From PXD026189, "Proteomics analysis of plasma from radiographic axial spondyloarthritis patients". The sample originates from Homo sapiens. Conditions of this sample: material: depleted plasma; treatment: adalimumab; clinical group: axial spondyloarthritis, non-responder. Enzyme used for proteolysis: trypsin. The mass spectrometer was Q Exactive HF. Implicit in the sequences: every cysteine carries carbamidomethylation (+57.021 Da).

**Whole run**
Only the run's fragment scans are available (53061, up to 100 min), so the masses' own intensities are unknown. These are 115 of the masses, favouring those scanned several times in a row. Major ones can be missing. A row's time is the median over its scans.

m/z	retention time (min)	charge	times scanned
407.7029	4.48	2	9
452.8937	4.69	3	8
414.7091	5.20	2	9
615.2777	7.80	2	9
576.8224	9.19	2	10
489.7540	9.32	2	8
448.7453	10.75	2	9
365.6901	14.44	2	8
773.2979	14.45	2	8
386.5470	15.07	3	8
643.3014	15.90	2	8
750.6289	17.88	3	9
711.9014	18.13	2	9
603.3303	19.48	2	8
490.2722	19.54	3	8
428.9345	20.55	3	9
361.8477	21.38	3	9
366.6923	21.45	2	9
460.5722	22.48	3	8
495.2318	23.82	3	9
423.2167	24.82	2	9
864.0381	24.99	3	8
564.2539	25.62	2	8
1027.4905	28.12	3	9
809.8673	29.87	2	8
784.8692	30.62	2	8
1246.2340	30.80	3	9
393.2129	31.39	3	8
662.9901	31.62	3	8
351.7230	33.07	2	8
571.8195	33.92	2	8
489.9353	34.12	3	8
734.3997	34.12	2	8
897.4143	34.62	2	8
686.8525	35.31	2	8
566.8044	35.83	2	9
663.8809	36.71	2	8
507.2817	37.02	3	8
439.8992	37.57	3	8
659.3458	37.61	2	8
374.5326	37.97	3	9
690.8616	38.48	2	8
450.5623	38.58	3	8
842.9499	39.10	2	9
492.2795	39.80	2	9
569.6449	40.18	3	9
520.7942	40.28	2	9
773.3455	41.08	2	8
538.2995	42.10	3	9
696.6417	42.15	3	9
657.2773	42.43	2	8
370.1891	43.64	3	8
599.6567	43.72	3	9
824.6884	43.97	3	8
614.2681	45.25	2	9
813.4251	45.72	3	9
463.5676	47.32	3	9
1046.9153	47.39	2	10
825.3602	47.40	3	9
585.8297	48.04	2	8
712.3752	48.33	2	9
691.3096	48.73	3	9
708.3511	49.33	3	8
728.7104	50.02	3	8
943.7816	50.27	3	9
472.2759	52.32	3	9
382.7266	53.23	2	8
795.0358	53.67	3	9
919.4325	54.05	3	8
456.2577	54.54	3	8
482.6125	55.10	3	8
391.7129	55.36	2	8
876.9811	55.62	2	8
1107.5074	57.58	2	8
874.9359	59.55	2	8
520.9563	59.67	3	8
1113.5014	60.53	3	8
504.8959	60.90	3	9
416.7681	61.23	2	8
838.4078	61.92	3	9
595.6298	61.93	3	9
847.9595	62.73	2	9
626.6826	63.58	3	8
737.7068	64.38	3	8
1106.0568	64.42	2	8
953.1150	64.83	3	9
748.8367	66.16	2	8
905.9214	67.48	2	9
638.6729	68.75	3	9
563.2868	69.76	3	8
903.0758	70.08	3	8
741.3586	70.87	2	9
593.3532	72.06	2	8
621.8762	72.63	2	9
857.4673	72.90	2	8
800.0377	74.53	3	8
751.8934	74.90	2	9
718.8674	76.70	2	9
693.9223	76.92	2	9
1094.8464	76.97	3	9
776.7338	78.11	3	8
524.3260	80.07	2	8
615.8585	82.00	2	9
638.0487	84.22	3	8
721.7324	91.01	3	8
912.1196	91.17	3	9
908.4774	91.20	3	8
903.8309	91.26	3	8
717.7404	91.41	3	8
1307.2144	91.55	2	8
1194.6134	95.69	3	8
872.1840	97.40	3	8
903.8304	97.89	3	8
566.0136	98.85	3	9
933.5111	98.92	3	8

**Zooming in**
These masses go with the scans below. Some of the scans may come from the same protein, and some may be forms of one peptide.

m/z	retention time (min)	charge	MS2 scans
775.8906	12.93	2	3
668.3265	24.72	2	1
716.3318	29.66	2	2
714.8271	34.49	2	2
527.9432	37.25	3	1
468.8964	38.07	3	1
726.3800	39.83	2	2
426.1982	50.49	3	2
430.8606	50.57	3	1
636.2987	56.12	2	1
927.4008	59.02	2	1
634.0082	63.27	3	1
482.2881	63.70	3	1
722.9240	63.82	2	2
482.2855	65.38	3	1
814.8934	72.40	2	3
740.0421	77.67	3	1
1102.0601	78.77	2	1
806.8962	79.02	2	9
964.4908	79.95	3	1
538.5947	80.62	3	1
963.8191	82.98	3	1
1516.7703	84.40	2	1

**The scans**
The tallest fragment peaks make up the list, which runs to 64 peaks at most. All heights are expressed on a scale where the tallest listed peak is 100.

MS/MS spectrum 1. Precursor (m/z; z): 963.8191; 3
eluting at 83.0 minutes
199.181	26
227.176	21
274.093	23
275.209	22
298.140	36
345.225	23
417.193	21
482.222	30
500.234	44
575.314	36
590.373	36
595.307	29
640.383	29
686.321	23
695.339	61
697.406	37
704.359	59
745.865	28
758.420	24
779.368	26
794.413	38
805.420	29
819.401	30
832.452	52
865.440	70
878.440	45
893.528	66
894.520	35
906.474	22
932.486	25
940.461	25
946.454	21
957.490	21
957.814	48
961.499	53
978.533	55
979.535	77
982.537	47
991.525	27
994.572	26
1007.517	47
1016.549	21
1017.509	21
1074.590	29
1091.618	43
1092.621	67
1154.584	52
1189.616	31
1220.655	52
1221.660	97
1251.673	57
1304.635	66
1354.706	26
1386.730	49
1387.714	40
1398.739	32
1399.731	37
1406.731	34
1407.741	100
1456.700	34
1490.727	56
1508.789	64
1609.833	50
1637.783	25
Ranking:
- LREQLGPVTQEFWDN[Deamidated]LEKETEGLR with an M+1 precursor, 90%
Identified fragments:
mz,ion
345.225,y3+
575.314,y5+
595.307,y10++
640.383,b5+
697.406,b6+
704.359,y6+
745.865,y12++
819.401,y13++
832.452,y7+
893.528,b8+
957.490,prec-H2O+++
957.814,prec-NH3+++
961.499,y8+
994.572,b9+
1074.590,y9+
1189.616,y10+
1251.673,b11+
1304.635,y11+
1398.739,b12+
1399.731,b12+ 13C
1490.727,y12+
1637.783,y13+

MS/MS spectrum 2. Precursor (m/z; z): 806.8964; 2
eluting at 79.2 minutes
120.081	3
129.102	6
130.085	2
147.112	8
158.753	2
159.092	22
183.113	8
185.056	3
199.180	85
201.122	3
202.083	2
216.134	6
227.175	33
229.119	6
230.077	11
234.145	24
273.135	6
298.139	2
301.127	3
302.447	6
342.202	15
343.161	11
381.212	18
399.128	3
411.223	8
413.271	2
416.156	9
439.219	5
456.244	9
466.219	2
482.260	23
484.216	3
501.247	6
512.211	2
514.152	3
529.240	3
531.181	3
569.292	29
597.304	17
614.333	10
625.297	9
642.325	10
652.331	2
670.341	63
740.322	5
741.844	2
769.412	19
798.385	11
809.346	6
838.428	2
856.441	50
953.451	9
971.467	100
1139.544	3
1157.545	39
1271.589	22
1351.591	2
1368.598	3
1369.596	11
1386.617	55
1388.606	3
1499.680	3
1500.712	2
Ranking:
- LLDNWDSVTSTFSK, 99%
Identified fragments:
mz,ion
120.081,immonium F
129.102,y1-H2O+
130.085,y1-NH3+
147.112,y1+
159.092,immonium W
183.113,internal VT-H2O
199.180,a2+
201.122,internal VT
202.083,internal DN-CO
216.134,y2-H2O+
227.175,b2+
229.119,internal LD
230.077,internal DN
234.145,y2+
273.135,internal NW-CO
301.127,internal NW
342.202,b3+
343.161,internal LDN
381.212,y3+
416.156,internal DNW
439.219,b4-NH3+
456.244,b4+
482.260,y4+
529.240,internal LDNW
531.181,internal DNWD
569.292,y5+
614.333,a5+
625.297,b5-NH3+
642.325,b5+
652.331,y6-H2O+
670.341,y6+
740.322,b6-NH3+
741.844,y13-NH3++
769.412,y7+
798.385,prec-NH3++
838.428,y8-H2O+
856.441,y8+
953.451,y9-H2O+
971.467,y9+
1139.544,y10-H2O+
1157.545,y10+
1271.589,y11+
1368.598,y12-H2O+
1369.596,y12-NH3+
1386.617,y12+

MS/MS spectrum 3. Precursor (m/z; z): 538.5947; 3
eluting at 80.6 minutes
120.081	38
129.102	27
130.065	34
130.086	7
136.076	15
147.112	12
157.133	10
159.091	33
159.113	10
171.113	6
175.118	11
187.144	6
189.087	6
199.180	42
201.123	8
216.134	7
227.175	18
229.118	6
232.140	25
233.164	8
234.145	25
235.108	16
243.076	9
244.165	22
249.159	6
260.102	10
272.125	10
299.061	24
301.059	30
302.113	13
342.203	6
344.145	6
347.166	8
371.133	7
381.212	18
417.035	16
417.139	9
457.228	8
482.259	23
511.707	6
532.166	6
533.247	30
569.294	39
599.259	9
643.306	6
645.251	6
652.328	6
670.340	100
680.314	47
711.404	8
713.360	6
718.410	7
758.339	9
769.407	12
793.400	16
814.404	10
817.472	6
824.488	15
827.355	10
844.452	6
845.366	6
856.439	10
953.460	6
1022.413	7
Compared with scan 2, the neutral mass is about 0.98 Da heavier. Shared peaks include scan 2's y1+, y2+, y3+, y4+, y5+, y6+, y7+ and y8+. Shifted by that mass: that scan's b4+ to 457.228, b5+ to 643.306.
Ranking:
- LLDN[Deamidated]WDSVTSTFSK, 98%
Identified fragments:
mz,ion
120.081,immonium F
129.102,y1-H2O+
130.086,y1-NH3+
147.112,y1+
159.091,immonium W
189.087,internal TS
199.180,a2+
201.123,internal VT
216.134,y2-H2O+
227.175,b2+
229.118,internal LD
234.145,y2+
235.108,internal FS
302.113,internal N[Deamidated]W
342.203,b3+
344.145,internal LDN[Deamidated]
381.212,y3+
417.139,internal DN[Deamidated]W
457.228,b4+
482.259,y4+
532.166,internal DN[Deamidated]WD
569.294,y5+
643.306,b5+
652.328,y6-H2O+
670.340,y6+
758.339,b6+
769.407,y7+
827.355,b7-H2O+
845.366,b7+
856.439,y8+
953.460,y9-H2O+

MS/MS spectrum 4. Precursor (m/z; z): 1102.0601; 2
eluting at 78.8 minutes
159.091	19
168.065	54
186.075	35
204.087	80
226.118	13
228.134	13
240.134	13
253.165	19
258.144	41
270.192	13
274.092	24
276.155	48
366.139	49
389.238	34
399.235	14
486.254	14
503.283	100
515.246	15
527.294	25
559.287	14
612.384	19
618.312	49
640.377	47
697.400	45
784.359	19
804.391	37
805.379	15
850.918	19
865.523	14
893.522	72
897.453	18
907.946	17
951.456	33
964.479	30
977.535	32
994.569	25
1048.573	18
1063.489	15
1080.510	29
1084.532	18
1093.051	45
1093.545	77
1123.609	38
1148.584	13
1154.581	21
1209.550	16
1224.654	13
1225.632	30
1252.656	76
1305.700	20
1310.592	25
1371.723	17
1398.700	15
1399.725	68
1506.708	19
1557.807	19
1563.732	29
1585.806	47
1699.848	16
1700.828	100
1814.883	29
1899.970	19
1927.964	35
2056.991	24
Ranking:
- LREQLGPVTQ[Deamidated]EFWDNLEK, 99%
Identified fragments:
mz,ion
159.091,immonium W
228.134,internal NL
253.165,b2-NH3+
258.144,y2-H2O+
270.192,b2+
276.155,y2+
389.238,y3+
399.235,b3+
486.254,y4-NH3+
503.283,y4+
527.294,b4+
612.384,a5+
618.312,y5+
640.377,b5+
697.400,b6+
804.391,y6+
850.918,b14++
865.523,a8+
893.522,b8+
907.946,b15++
951.456,y7+
964.479,b16++
977.535,b9-NH3+
994.569,b9+
1080.510,y8+
1093.051,prec-H2O++
1093.545,prec-NH3++
1123.609,b10+
1209.550,y9+
1224.654,a11+
1252.656,b11+
1310.592,y10+
1371.723,a12+
1399.725,b12+
1506.708,y12+
1557.807,a13+
1563.732,y13+
1585.806,b13+
1700.828,b14+
1814.883,b15+
1899.970,a16+
1927.964,b16+
2056.991,b17+

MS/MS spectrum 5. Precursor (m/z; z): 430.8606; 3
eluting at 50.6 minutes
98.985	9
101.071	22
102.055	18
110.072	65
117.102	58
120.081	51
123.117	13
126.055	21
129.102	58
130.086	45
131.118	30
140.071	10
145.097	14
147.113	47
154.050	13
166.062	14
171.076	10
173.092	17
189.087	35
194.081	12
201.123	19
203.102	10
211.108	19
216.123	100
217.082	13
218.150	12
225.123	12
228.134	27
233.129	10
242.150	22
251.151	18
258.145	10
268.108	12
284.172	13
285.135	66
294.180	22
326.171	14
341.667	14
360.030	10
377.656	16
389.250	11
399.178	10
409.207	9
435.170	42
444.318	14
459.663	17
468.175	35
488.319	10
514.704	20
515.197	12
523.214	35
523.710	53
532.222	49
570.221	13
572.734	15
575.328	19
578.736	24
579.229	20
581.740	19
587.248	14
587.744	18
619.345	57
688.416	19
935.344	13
Ranking:
- VQPYLDDFQK with a calcium ion in place of two protons (+37.947 Da); the site is not settled, 30%
- anything else, 70%
Identified fragments:
mz,ion
101.071,immonium Q
120.081,immonium F
129.102,y1-H2O+
130.086,y1-NH3+
147.113,y1+
211.108,b2-NH3+
228.134,b2+
258.145,y2-NH3+
523.214,y8-H2O++
523.710,y8-NH3++
532.222,y8++
587.248,y9-H2O++
587.744,y9-NH3++

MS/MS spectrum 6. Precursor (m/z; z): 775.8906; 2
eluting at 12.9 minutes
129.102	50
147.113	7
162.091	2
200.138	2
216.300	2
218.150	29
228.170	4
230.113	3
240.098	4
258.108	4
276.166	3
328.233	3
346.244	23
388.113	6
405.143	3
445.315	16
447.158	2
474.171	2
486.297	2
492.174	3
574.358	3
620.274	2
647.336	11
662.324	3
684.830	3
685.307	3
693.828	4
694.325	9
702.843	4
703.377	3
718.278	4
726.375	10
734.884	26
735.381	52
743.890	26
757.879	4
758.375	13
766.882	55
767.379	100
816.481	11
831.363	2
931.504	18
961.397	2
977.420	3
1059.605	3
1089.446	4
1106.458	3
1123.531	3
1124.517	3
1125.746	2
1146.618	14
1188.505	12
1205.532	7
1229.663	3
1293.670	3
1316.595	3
Ranking:
- QEM[Oxidation]SKDLEEVKAK, 99%
Identified fragments:
mz,ion
129.102,y1-H2O+
147.113,y1+
200.138,y2-H2O+
218.150,y2+
228.170,internal VK
230.113,a2+
240.098,b2-H2O+
258.108,b2+
328.233,y3-H2O+
346.244,y3+
388.113,b3-NH3+
405.143,b3+
445.315,y4+
474.171,b4-H2O+
492.174,b4+
574.358,y5+
620.274,b5+
647.336,y11++
693.828,b12-H2O++
694.325,b12-NH3++
702.843,b12++
718.278,b6-NH3+
743.890,prec-CH4SO++
766.882,prec-H2O++
767.379,prec-NH3++
816.481,y7+
831.363,b7-NH3+
931.504,y8+
977.420,b8+
1059.605,y9+
1089.446,b9-NH3+
1106.458,b9+
1146.618,y10+
1188.505,b10-NH3+
1205.532,b10+
1293.670,y11+
1316.595,b11-NH3+

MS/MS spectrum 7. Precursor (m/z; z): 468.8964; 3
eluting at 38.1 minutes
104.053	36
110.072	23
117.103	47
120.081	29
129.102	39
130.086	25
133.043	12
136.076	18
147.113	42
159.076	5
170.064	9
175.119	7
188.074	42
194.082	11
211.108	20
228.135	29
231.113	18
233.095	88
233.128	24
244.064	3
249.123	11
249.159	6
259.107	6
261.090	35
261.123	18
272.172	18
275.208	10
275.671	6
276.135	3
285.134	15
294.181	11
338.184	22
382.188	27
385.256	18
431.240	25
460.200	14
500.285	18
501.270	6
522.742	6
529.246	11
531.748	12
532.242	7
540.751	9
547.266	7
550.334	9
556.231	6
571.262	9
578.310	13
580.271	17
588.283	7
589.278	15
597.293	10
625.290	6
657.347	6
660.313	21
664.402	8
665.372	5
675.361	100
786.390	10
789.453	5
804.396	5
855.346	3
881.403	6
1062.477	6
Ranking:
- VQPYLDDFQKK with an aluminium ion in place of three protons (+23.958 Da) (unlocalised), 90%
Identified fragments:
mz,ion
120.081,immonium F
129.102,y1-H2O+
130.086,y1-NH3+
136.076,immonium Y
147.113,y1+
211.108,b2-NH3+
228.135,b2+
275.208,y2+
275.671,y4++
385.256,y3-H2O+
531.748,y8-H2O++
532.242,y8-NH3++
540.751,y8++
550.334,y4+
580.271,y9-H2O++
589.278,y9++
855.346,b7+
1062.477,y8-H2O+

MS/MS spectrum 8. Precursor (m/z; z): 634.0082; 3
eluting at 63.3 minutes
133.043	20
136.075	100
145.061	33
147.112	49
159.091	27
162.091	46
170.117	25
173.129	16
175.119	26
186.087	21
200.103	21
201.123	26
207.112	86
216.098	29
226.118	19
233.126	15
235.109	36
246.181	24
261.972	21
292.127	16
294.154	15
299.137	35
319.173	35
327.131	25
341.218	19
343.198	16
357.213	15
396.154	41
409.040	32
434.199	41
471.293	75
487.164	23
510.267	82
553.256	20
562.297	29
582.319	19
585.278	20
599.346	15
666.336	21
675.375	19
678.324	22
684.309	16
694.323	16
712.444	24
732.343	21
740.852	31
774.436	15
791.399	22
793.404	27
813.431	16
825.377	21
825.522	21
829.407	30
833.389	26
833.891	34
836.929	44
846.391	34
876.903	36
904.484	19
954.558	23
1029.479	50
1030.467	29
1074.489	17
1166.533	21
Ranking:
- VKDLATVYVDVLKDSGR with a sodium ion in place of a proton (+21.982 Da); the site is not settled, 75%
- anything else, 25%
Identified fragments:
mz,ion
136.075,immonium Y
175.119,y1+
319.173,y3+
343.198,b3+
434.199,y4+
562.297,y5+
675.375,y6+
836.929,y15++

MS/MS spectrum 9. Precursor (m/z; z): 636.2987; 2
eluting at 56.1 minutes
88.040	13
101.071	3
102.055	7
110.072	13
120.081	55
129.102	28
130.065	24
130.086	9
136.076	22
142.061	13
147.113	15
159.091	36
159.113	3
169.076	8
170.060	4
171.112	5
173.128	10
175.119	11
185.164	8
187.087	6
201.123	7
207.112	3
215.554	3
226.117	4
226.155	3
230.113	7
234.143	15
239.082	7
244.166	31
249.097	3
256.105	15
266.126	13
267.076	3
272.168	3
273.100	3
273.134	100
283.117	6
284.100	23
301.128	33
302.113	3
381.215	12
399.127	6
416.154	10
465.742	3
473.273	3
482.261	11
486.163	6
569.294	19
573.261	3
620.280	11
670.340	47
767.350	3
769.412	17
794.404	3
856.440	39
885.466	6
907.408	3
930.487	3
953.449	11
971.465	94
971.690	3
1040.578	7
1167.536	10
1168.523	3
Compared with scan 2, this peptide measures about 341.20 Da lighter. Shared peaks include scan 2's y2+, y3+, y4+, y5+, y6+, y7+, y8+ and y9+. Moved by the same mass: scan 2's b5+ to 301.128 (b2+ here).
Ranking:
- NWDSVTSTFSK, 99%
Identified fragments:
mz,ion
88.040,immonium D
120.081,immonium F
129.102,y1-H2O+
130.086,y1-NH3+
147.113,y1+
159.091,immonium W
173.128,internal VT-CO
201.123,internal VT
234.143,y2+
273.134,a2+
283.117,b2-H2O+
284.100,b2-NH3+
301.128,b2+
302.113,internal WD
381.215,y3+
399.127,b3-NH3+
416.154,b3+
482.261,y4+
486.163,b4-NH3+
569.294,y5+
670.340,y6+
769.412,y7+
856.440,y8+
953.449,y9-H2O+
971.465,y9+

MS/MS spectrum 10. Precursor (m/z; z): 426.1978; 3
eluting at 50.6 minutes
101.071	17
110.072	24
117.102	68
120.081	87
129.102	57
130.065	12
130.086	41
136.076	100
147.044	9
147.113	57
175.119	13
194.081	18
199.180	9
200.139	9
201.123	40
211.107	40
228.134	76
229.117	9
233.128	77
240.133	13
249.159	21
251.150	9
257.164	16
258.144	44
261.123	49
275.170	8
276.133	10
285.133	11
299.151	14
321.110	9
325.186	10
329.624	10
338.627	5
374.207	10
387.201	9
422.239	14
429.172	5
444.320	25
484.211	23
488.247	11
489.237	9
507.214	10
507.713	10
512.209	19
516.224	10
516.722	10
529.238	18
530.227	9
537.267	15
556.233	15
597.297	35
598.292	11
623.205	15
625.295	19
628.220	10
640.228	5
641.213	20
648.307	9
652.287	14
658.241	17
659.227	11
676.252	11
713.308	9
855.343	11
Relative to scan 7, the neutral mass is about 128.10 Da lighter. The peaks in common include scan 7's b2+, b7+ and y1+. Moved by the same mass: that scan's y4+ to 422.239 (y3+ here).
Ranking:
- VQPYLDDFQK and an aluminium ion in place of three protons (+23.958 Da), position not fixed by the fragments, 90%
Identified fragments:
mz,ion
101.071,immonium Q
120.081,immonium F
129.102,y1-H2O+
130.086,y1-NH3+
136.076,immonium Y
147.113,y1+
200.139,a2+
211.107,b2-NH3+
228.134,b2+
233.128,internal PY-CO
258.144,y2-NH3+
261.123,internal PY
275.170,y2+
276.133,internal FQ
325.186,b3+
329.624,y5-H2O++
338.627,y5++
374.207,internal PYL
422.239,y3+
488.247,b4+
516.224,y8-H2O++
516.722,y8-NH3++
537.267,y4+
628.220,internal PYLD[Cation:Al]D
658.241,y5-H2O+
659.227,y5-NH3+
676.252,y5+
855.343,b7+

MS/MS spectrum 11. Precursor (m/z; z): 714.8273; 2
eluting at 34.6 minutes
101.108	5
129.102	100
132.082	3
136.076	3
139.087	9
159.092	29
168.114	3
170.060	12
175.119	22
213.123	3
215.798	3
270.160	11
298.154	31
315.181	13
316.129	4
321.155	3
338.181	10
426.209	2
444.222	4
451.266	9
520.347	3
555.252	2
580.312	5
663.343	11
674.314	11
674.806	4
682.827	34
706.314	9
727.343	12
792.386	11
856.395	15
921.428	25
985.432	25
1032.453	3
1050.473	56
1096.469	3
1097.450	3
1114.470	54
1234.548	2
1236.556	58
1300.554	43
Ranking:
- KWQ[Deamidated]EEM[Oxidation]ELYR, 99%
Identified fragments:
mz,ion
101.108,a1+
136.076,immonium Y
159.092,immonium W
175.119,y1+
298.154,b2-NH3+
315.181,b2+
316.129,internal WQ[Deamidated]
321.155,y2-NH3+
338.181,y2+
426.209,b3-H2O+
444.222,b3+
451.266,y3+
555.252,b4-H2O+
580.312,y4+
663.343,y5-CH4SO+
682.827,prec-CH4SO++
706.314,prec-NH3++
727.343,y5+
792.386,y6-CH4SO+
856.395,y6+
921.428,y7-CH4SO+
985.432,y7+
1050.473,y8-CH4SO+
1096.469,y8-H2O+
1097.450,y8-NH3+
1114.470,y8+
1236.556,y9-CH4SO+
1300.554,y9+

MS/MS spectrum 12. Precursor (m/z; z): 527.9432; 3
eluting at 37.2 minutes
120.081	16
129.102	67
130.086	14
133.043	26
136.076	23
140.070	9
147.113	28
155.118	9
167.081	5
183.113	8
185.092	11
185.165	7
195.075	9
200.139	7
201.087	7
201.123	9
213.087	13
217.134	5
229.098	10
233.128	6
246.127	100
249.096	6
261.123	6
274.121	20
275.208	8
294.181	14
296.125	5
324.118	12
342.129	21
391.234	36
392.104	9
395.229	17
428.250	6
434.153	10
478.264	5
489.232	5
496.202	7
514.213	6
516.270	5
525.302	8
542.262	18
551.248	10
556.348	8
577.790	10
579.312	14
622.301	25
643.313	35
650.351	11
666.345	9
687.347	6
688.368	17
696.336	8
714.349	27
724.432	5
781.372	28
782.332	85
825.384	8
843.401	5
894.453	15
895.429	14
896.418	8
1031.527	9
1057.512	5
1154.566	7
Ranking:
- AKVQ[Deamidated]PYLDDFQ[Deamidated]KK, 95%
Identified fragments:
mz,ion
120.081,immonium F
129.102,y1-H2O+
130.086,y1-NH3+
136.076,immonium Y
147.113,y1+
183.113,b2-NH3+
200.139,b2+
275.208,y2+
428.250,b4+
489.232,internal VQ[Deamidated]PY
525.302,b5+
577.790,y9++
666.345,y5+
688.368,b6+
781.372,y6+
894.453,y7+
1057.512,y8+
1154.566,y9+

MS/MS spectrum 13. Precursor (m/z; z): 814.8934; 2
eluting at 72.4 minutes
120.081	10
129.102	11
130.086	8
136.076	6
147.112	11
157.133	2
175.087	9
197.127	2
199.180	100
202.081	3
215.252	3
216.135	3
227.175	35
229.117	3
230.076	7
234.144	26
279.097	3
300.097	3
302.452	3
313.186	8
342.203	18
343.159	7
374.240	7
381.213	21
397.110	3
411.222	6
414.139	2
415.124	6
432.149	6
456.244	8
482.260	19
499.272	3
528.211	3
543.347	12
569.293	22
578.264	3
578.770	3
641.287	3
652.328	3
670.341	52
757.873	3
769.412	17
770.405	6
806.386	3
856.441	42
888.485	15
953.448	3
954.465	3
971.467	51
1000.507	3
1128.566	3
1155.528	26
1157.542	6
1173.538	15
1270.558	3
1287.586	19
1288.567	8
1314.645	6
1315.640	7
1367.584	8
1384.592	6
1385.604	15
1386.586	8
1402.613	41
Relative to scan 2, this peptide measures about 15.99 Da heavier. Recurring here: that scan's y2+, y3+, y4+, y5+, y6+, y7+, y8+ and y9+. Moved by the same mass: scan 2's y10+ to 1173.538, y11+ to 1287.586, y12+ to 1402.613.
Ranking:
- LLDNW[Oxidation]DSVTSTFSK, 90%
Identified fragments:
mz,ion
120.081,immonium F
129.102,y1-H2O+
130.086,y1-NH3+
147.112,y1+
199.180,a2+
202.081,internal DN-CO
216.135,y2-H2O+
227.175,b2+
229.117,internal LD
230.076,internal DN
234.144,y2+
342.203,b3+
343.159,internal LDN
381.213,y3+
432.149,internal DNW[Oxidation]
456.244,b4+
482.260,y4+
569.293,y5+
578.264,y10-H2O++
578.770,y10-H2O++ 13C
641.287,b5-NH3+
652.328,y6-H2O+
670.341,y6+
769.412,y7+
806.386,prec-NH3++
856.441,y8+
971.467,y9+
1155.528,y10-H2O+
1173.538,y10+
1270.558,y11-NH3+
1287.586,y11+
1384.592,y12-H2O+
1402.613,y12+

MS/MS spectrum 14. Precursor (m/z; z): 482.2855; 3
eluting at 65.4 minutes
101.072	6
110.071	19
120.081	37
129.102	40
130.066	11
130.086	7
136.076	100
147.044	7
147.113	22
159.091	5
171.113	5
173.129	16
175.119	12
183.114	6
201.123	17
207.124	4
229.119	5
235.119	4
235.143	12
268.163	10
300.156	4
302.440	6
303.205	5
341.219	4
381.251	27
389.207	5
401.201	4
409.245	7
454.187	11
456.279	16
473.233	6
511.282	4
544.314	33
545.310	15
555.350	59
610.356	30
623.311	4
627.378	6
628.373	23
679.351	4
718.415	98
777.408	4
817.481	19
Ranking:
- VKDLATVYVD[Dehydrated]VLK, 40%
- anything else, 60%
Identified fragments:
mz,ion
129.102,y1-H2O+
130.086,y1-NH3+
136.076,immonium Y
147.113,y1+
173.129,internal TV-CO
183.114,internal TV-H2O
201.123,internal TV
229.119,internal DL
300.156,internal DLA
401.201,internal DLAT
409.245,y7++
456.279,b4+
555.350,y5+
610.356,b6-H2O+
628.373,b6+
718.415,y6+
817.481,y7+

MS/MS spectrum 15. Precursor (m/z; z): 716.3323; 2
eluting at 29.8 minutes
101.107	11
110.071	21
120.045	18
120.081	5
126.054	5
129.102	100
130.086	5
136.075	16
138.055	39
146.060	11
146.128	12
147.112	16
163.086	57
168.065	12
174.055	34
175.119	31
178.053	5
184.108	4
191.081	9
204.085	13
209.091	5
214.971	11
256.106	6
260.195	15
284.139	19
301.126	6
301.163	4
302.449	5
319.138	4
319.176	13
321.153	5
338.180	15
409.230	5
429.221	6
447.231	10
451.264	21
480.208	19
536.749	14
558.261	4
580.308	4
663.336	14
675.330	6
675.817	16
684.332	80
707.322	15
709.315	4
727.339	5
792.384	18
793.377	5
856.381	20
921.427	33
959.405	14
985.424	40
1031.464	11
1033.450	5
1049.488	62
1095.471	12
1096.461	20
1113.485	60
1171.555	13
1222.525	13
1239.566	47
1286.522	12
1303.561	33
Against scan 11, this peptide measures about 3.01 Da heavier. The peaks in common include scan 11's y1+, y2+, y3+, y4+, y5+, y6+ and y7+. Shifted by that mass: scan 11's b3+ to 447.231, y9+ to 1303.561.
Ranking:
- KW[Trp->Kynurenin]QEEM[Oxidation]ELYR, 90%
Identified fragments:
mz,ion
101.107,a1+
136.075,immonium Y
175.119,y1+
301.163,b2-H2O+
319.176,b2+
321.153,y2-NH3+
338.180,y2+
429.221,b3-H2O+
447.231,b3+
451.264,y3+
558.261,b4-H2O+
580.308,y4+
684.332,prec-CH4SO++
707.322,prec-H2O++
727.339,y5+
792.384,y6-CH4SO+
856.381,y6+
921.427,y7-CH4SO+
985.424,y7+
1049.488,y8-CH4SO+
1095.471,y8-H2O+
1096.461,y8-NH3+
1113.485,y8+
1239.566,y9-CH4SO+
1286.522,y9-NH3+
1303.561,y9+

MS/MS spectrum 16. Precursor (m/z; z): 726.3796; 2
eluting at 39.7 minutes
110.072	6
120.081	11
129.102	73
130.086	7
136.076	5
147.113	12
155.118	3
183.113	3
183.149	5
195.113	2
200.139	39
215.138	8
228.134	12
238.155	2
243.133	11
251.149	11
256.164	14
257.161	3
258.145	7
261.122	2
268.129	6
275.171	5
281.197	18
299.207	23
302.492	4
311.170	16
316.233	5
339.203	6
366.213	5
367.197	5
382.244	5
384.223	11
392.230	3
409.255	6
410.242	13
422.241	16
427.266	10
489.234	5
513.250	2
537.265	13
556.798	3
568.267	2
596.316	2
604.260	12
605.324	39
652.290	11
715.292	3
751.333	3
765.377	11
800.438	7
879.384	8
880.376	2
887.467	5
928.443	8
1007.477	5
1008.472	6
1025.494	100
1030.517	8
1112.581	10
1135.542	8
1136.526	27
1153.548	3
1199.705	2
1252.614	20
Relative to scan 10, the neutral mass is about 175.17 Da heavier. The peaks in common include that scan's y1+, y2+, y3+ and y4+. Moved by the same mass: scan 10's b7+ to 1030.517 (b9+ here).
Ranking:
- AKVQPYLDDFQK, 99%
Identified fragments:
mz,ion
120.081,immonium F
129.102,y1-H2O+
130.086,y1-NH3+
136.076,immonium Y
147.113,y1+
183.113,b2-NH3+
200.139,b2+
228.134,internal VQ
257.161,y2-H2O+
258.145,y2-NH3+
261.122,internal PY
275.171,y2+
281.197,b3-H2O+
299.207,b3+
409.255,b4-H2O+
410.242,b4-NH3+
422.241,y3+
427.266,b4+
489.234,internal PYLD
513.250,y8++
537.265,y4+
568.267,y9-H2O++
604.260,internal PYLDD
652.290,y5+
751.333,internal PYLDDF
765.377,y6+
928.443,y7+
1007.477,y8-H2O+
1008.472,y8-NH3+
1025.494,y8+
1030.517,b9+
1135.542,y9-H2O+
1136.526,y9-NH3+
1153.548,y9+
1252.614,y10+

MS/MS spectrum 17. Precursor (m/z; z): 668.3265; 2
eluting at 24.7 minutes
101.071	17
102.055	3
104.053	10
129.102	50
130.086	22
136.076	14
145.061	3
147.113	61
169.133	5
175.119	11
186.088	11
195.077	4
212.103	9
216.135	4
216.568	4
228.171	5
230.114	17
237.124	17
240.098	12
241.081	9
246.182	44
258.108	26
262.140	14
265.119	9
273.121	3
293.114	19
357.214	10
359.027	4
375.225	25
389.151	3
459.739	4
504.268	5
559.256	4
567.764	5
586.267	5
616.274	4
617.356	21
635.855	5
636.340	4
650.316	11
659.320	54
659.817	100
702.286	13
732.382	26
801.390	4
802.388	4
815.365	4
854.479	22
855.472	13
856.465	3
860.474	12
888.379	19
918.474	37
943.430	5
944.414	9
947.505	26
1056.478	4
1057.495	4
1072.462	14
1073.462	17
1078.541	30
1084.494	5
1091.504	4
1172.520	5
Relative to scan 6, this peptide measures about 215.13 Da lighter. Shared peaks include scan 6's b2+ and y1+. Moved by the same mass: that scan's y11+ to 1078.541 (y9+ here).
Ranking:
- QEMSKDLEEVK, 99%
Identified fragments:
mz,ion
101.071,a1+
102.055,immonium E
104.053,immonium M
129.102,y1-H2O+
130.086,y1-NH3+
147.113,y1+
216.135,internal SK
228.171,y2-H2O+
230.114,a2+
240.098,b2-H2O+
241.081,b2-NH3+
246.182,y2+
258.108,b2+
357.214,y3-H2O+
375.225,y3+
389.151,b3+
504.268,y4+
586.267,b5-H2O+
617.356,y5+
659.320,prec-H2O++
659.817,prec-NH3++
702.286,b6-NH3+
732.382,y6+
815.365,b7-NH3+
860.474,y7+
943.430,b8-H2O+
944.414,b8-NH3+
947.505,y8+
1072.462,b9-H2O+
1073.462,b9-H2O+ 13C
1078.541,y9+
1172.520,b10-NH3+
Likely also present: SGQSEDRQPVPGQQM[Oxidation]TLK/3 at m/z 667.99, with b2+ 145.061, b3+ 273.121, y5+ 636.340, b8+ 888.379, y8+ 918.474

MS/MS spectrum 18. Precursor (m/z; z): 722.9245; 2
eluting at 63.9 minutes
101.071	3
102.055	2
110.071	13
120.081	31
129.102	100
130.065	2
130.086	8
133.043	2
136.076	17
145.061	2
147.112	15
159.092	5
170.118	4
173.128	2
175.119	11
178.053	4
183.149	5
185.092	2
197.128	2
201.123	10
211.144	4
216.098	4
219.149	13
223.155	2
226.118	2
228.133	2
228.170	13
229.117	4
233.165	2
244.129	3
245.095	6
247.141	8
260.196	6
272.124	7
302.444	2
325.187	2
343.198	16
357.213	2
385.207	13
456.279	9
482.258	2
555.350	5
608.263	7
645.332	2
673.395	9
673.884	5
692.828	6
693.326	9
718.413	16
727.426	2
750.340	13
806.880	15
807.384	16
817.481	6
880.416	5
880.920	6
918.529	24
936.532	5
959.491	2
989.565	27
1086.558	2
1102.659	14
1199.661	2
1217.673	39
Ranking:
- VKDLATVYVD[Dehydrated]VLK, 85%
- anything else, 15%
Identified fragments:
mz,ion
129.102,y1-H2O+
130.086,y1-NH3+
136.076,immonium Y
147.112,y1+
211.144,b2-NH3+
228.170,b2+
260.196,y2+
325.187,b3-H2O+
343.198,b3+
357.213,internal KDL
456.279,b4+
555.350,y5+
673.395,y12++
718.413,y6+
817.481,y7+
918.529,y8+
989.565,b9+
1102.659,y10+
1199.661,y11-H2O+
1217.673,y11+

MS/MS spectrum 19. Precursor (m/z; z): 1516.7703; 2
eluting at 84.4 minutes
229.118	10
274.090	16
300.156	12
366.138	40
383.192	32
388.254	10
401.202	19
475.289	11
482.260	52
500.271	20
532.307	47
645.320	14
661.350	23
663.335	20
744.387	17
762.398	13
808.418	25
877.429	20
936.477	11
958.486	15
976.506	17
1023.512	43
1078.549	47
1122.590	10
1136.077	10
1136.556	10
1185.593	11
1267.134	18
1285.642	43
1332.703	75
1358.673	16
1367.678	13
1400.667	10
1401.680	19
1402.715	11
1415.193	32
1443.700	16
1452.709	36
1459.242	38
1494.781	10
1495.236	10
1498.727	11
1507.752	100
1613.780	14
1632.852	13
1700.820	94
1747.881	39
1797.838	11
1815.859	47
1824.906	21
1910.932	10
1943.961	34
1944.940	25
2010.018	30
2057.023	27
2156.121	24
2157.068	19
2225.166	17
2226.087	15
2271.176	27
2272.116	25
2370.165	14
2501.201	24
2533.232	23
Ranking:
- DLATVYVDVLKDSGRDYVSQFEGSALGK, 99%
Identified fragments:
mz,ion
229.118,b2+
300.156,b3+
383.192,b4-H2O+
388.254,y4+
401.202,b4+
475.289,y5+
482.260,b5-H2O+
500.271,b5+
532.307,y6+
645.320,b6-H2O+
661.350,y7+
663.335,b6+
744.387,b7-H2O+
762.398,b7+
808.418,y8+
877.429,b8+
936.477,y9+
958.486,b9-H2O+
976.506,b9+
1023.512,y10+
1078.549,y20++
1122.590,y11+
1136.077,y21++
1185.593,y22++
1267.134,y23++
1285.642,y12+
1332.703,b12+
1358.673,b25++
1400.667,y13+
1402.715,y26++
1415.193,b26++
1443.700,b27++
1459.242,y27++
1507.752,prec-H2O++
1613.780,y15+
1632.852,b15+
1700.820,y16+
1747.881,b16+
1797.838,y17-H2O+
1815.859,y17+
1910.932,b17+
1943.961,y18+
2010.018,b18+
2057.023,y19+
2156.121,y20+
2370.165,y22+
2501.201,b22+
2533.232,y23+

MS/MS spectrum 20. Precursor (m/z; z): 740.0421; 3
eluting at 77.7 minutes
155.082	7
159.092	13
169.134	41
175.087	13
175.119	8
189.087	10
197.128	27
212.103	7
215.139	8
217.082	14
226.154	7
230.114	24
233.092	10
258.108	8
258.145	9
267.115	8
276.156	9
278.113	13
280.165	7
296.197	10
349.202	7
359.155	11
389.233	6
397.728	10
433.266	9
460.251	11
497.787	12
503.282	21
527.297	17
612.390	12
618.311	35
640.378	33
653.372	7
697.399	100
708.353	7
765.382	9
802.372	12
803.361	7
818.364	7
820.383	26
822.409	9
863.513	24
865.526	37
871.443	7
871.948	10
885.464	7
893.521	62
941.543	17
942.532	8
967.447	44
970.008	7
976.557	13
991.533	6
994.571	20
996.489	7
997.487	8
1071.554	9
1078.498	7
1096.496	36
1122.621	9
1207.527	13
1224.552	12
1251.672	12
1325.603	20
Relative to scan 4, the neutral mass is about 15.00 Da heavier. The peaks in common include that scan's b5+, b6+, b8+, b9+, y2+, y3+, y4+ and y5+. Shifted by that mass: that scan's y9+ to 1224.552, y10+ to 1325.603.
Ranking:
- LREQLGPVTQEFW[Oxidation]DNLEK, 90%
Identified fragments:
mz,ion
155.082,internal GP
159.092,immonium W
169.134,internal PV-CO
197.128,internal PV
212.103,internal TQ-H2O
230.114,internal TQ
258.108,internal EQ
258.145,y2-H2O+
276.156,y2+
349.202,b6++
359.155,internal TQE
389.233,y3+
397.728,b7++
497.787,b9++
503.282,y4+
527.297,b4+
618.311,y5+
640.378,b5+
697.399,b6+
802.372,y6-H2O+
803.361,y6-NH3+
820.383,y6+
865.526,a8+
893.521,b8+
967.447,y7+
976.557,b9-H2O+
994.571,b9+
1078.498,y8-H2O+
1096.496,y8+
1122.621,b10+
1207.527,y9-NH3+
1224.552,y9+
1251.672,b11+
1325.603,y10+

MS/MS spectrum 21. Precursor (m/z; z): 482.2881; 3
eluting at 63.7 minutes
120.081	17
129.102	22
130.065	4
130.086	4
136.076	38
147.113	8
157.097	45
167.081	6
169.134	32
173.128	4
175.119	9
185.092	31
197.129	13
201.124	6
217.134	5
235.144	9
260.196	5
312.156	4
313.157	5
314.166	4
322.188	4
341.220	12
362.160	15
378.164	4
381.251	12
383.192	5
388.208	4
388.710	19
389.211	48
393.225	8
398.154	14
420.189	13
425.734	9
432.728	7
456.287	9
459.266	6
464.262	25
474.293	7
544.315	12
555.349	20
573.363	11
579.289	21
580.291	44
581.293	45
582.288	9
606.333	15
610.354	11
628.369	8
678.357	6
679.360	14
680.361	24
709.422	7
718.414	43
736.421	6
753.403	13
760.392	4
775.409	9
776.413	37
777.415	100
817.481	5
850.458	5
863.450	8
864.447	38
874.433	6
The same neutral mass and time as scan 18, whose b4+, y2+, y5+, y6+ and y7+ are here too. So it is probably the same peptide, although on its own this scan gives no match.
Ranking: no confident match

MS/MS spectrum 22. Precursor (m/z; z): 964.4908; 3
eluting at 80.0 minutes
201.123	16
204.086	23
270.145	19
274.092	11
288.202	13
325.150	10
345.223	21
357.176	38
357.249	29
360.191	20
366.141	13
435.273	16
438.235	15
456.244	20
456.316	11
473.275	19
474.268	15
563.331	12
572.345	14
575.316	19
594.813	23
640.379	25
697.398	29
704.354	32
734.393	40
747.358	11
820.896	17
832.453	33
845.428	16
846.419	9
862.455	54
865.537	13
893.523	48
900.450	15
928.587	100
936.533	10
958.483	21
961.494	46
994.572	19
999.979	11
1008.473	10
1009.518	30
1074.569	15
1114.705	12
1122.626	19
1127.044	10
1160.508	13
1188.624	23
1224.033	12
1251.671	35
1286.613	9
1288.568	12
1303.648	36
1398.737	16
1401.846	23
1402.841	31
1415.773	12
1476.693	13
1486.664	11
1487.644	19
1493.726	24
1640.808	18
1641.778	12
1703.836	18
Relative to scan 20, this peptide measures about 673.35 Da heavier. Shared peaks include scan 20's b5+, b6+, b8+, b9+, b10+ and b11+. Moved by the same mass: scan 20's y6+ to 1493.726 (y12+ here), y7+ to 1640.808 (y13+ here).
Ranking:
- LREQLGPVTQEFW[Trp->Kynurenin]DNLEKETEGLR, 90%
Identified fragments:
mz,ion
201.123,internal VT
288.202,y2+
345.223,y3+
357.176,internal NLE
474.268,y4+
575.316,y5+
594.813,y10++
640.379,b5+
697.398,b6+
704.354,y6+
747.358,y12++
820.896,y13++
832.453,y7+
893.523,b8+
900.450,b15-H2O++
958.483,prec-H2O+++
961.494,y8+
994.572,b9+
999.979,y16++
1074.569,y9+
1122.626,b10+
1188.624,y10+
1251.671,b11+
1286.613,y11-NH3+
1303.648,y11+
1398.737,b12+
1476.693,y12-NH3+
1493.726,y12+
1640.808,y13+
1703.836,b14+

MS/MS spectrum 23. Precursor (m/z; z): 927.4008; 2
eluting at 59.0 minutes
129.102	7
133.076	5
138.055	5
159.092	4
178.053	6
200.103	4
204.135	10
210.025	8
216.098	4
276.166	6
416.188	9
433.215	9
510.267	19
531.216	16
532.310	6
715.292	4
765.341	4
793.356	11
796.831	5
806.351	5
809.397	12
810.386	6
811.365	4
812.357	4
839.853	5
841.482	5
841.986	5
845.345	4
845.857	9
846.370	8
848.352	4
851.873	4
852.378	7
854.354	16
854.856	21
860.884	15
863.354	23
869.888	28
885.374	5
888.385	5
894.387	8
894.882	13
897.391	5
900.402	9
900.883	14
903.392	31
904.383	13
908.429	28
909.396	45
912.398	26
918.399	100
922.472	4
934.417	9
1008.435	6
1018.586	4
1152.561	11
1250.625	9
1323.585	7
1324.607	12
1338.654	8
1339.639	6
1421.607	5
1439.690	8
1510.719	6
Ranking:
- DSGRDYVSQFEGSALGK + a calcium ion in place of two protons (+37.947 Da) (site open), 90%
Identified fragments:
mz,ion
129.102,y1-H2O+
204.135,y2+
216.098,internal GSA
416.188,b4+
531.216,b5+
532.310,y6+
793.356,b7+
845.345,b16-H2O++
846.370,y8+
854.354,b16++
854.856,b16++ 13C
860.884,y16-H2O++
863.354,b8-NH3+
869.888,y16++
918.399,prec-H2O++
1008.435,b9+
1323.585,y12+
1421.607,y13-NH3+

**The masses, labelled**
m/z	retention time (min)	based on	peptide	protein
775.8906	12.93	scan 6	QEM[Oxidation]SKDLEEVKAK	APOA1
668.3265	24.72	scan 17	QEMSKDLEEVK	APOA1
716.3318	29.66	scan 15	KW[Trp->Kynurenin]QEEM[Oxidation]ELYR	APOA1
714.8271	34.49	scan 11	KWQ[Deamidated]EEM[Oxidation]ELYR	APOA1
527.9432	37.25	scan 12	AKVQ[Deamidated]PYLDDFQ[Deamidated]KK	APOA1
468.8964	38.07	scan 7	VQPYLDDFQKK, carrying an aluminium ion in place of three protons (+23.958 Da) at an undetermined site	APOA1
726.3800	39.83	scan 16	AKVQPYLDDFQK	APOA1
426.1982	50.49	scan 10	VQPYLDDFQK with an aluminium ion in place of three protons (+23.958 Da); the site is not settled	APOA1
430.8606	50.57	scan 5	VQPYLDDFQK with a calcium ion in place of two protons (+37.947 Da); the site is not settled (only a guess)	APOA1, if the peptide is right
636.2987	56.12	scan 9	NWDSVTSTFSK	APOA1
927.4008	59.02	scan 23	DSGRDYVSQFEGSALGK, carrying a calcium ion in place of two protons (+37.947 Da) at an undetermined site	APOA1
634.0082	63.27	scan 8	VKDLATVYVDVLKDSGR with a sodium ion in place of a proton (+21.982 Da); the site is not settled (uncertain)	APOA1, if the peptide is right
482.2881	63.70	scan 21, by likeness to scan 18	VKDLATVYVD[Dehydrated]VLK	APOA1
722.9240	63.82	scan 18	VKDLATVYVD[Dehydrated]VLK	APOA1
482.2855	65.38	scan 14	VKDLATVYVD[Dehydrated]VLK (only a guess)	APOA1, if the peptide is right
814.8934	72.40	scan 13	LLDNW[Oxidation]DSVTSTFSK	APOA1
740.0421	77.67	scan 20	LREQLGPVTQEFW[Oxidation]DNLEK	APOA1
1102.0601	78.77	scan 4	LREQLGPVTQ[Deamidated]EFWDNLEK	APOA1
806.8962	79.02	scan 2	LLDNWDSVTSTFSK	APOA1
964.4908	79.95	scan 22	LREQLGPVTQEFW[Trp->Kynurenin]DNLEKETEGLR	APOA1
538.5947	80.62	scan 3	LLDN[Deamidated]WDSVTSTFSK	APOA1
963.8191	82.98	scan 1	LREQLGPVTQEFWDN[Deamidated]LEKETEGLR with an M+1 precursor	APOA1
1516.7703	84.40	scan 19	DLATVYVDVLKDSGRDYVSQFEGSALGK	APOA1

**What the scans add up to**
- Scans 1, 2, 3, 4, 6, 7, 9, 10, 11, 12, 13, 15, 16, 17, 18, 19, 20, 22 and 23: 14 peptides of Apolipoprotein A-I (APOA1, P02647). These scans cover residues 35-64 and 70-140 of its 267 residues. Scans 5, 8 and 14 may belong here too.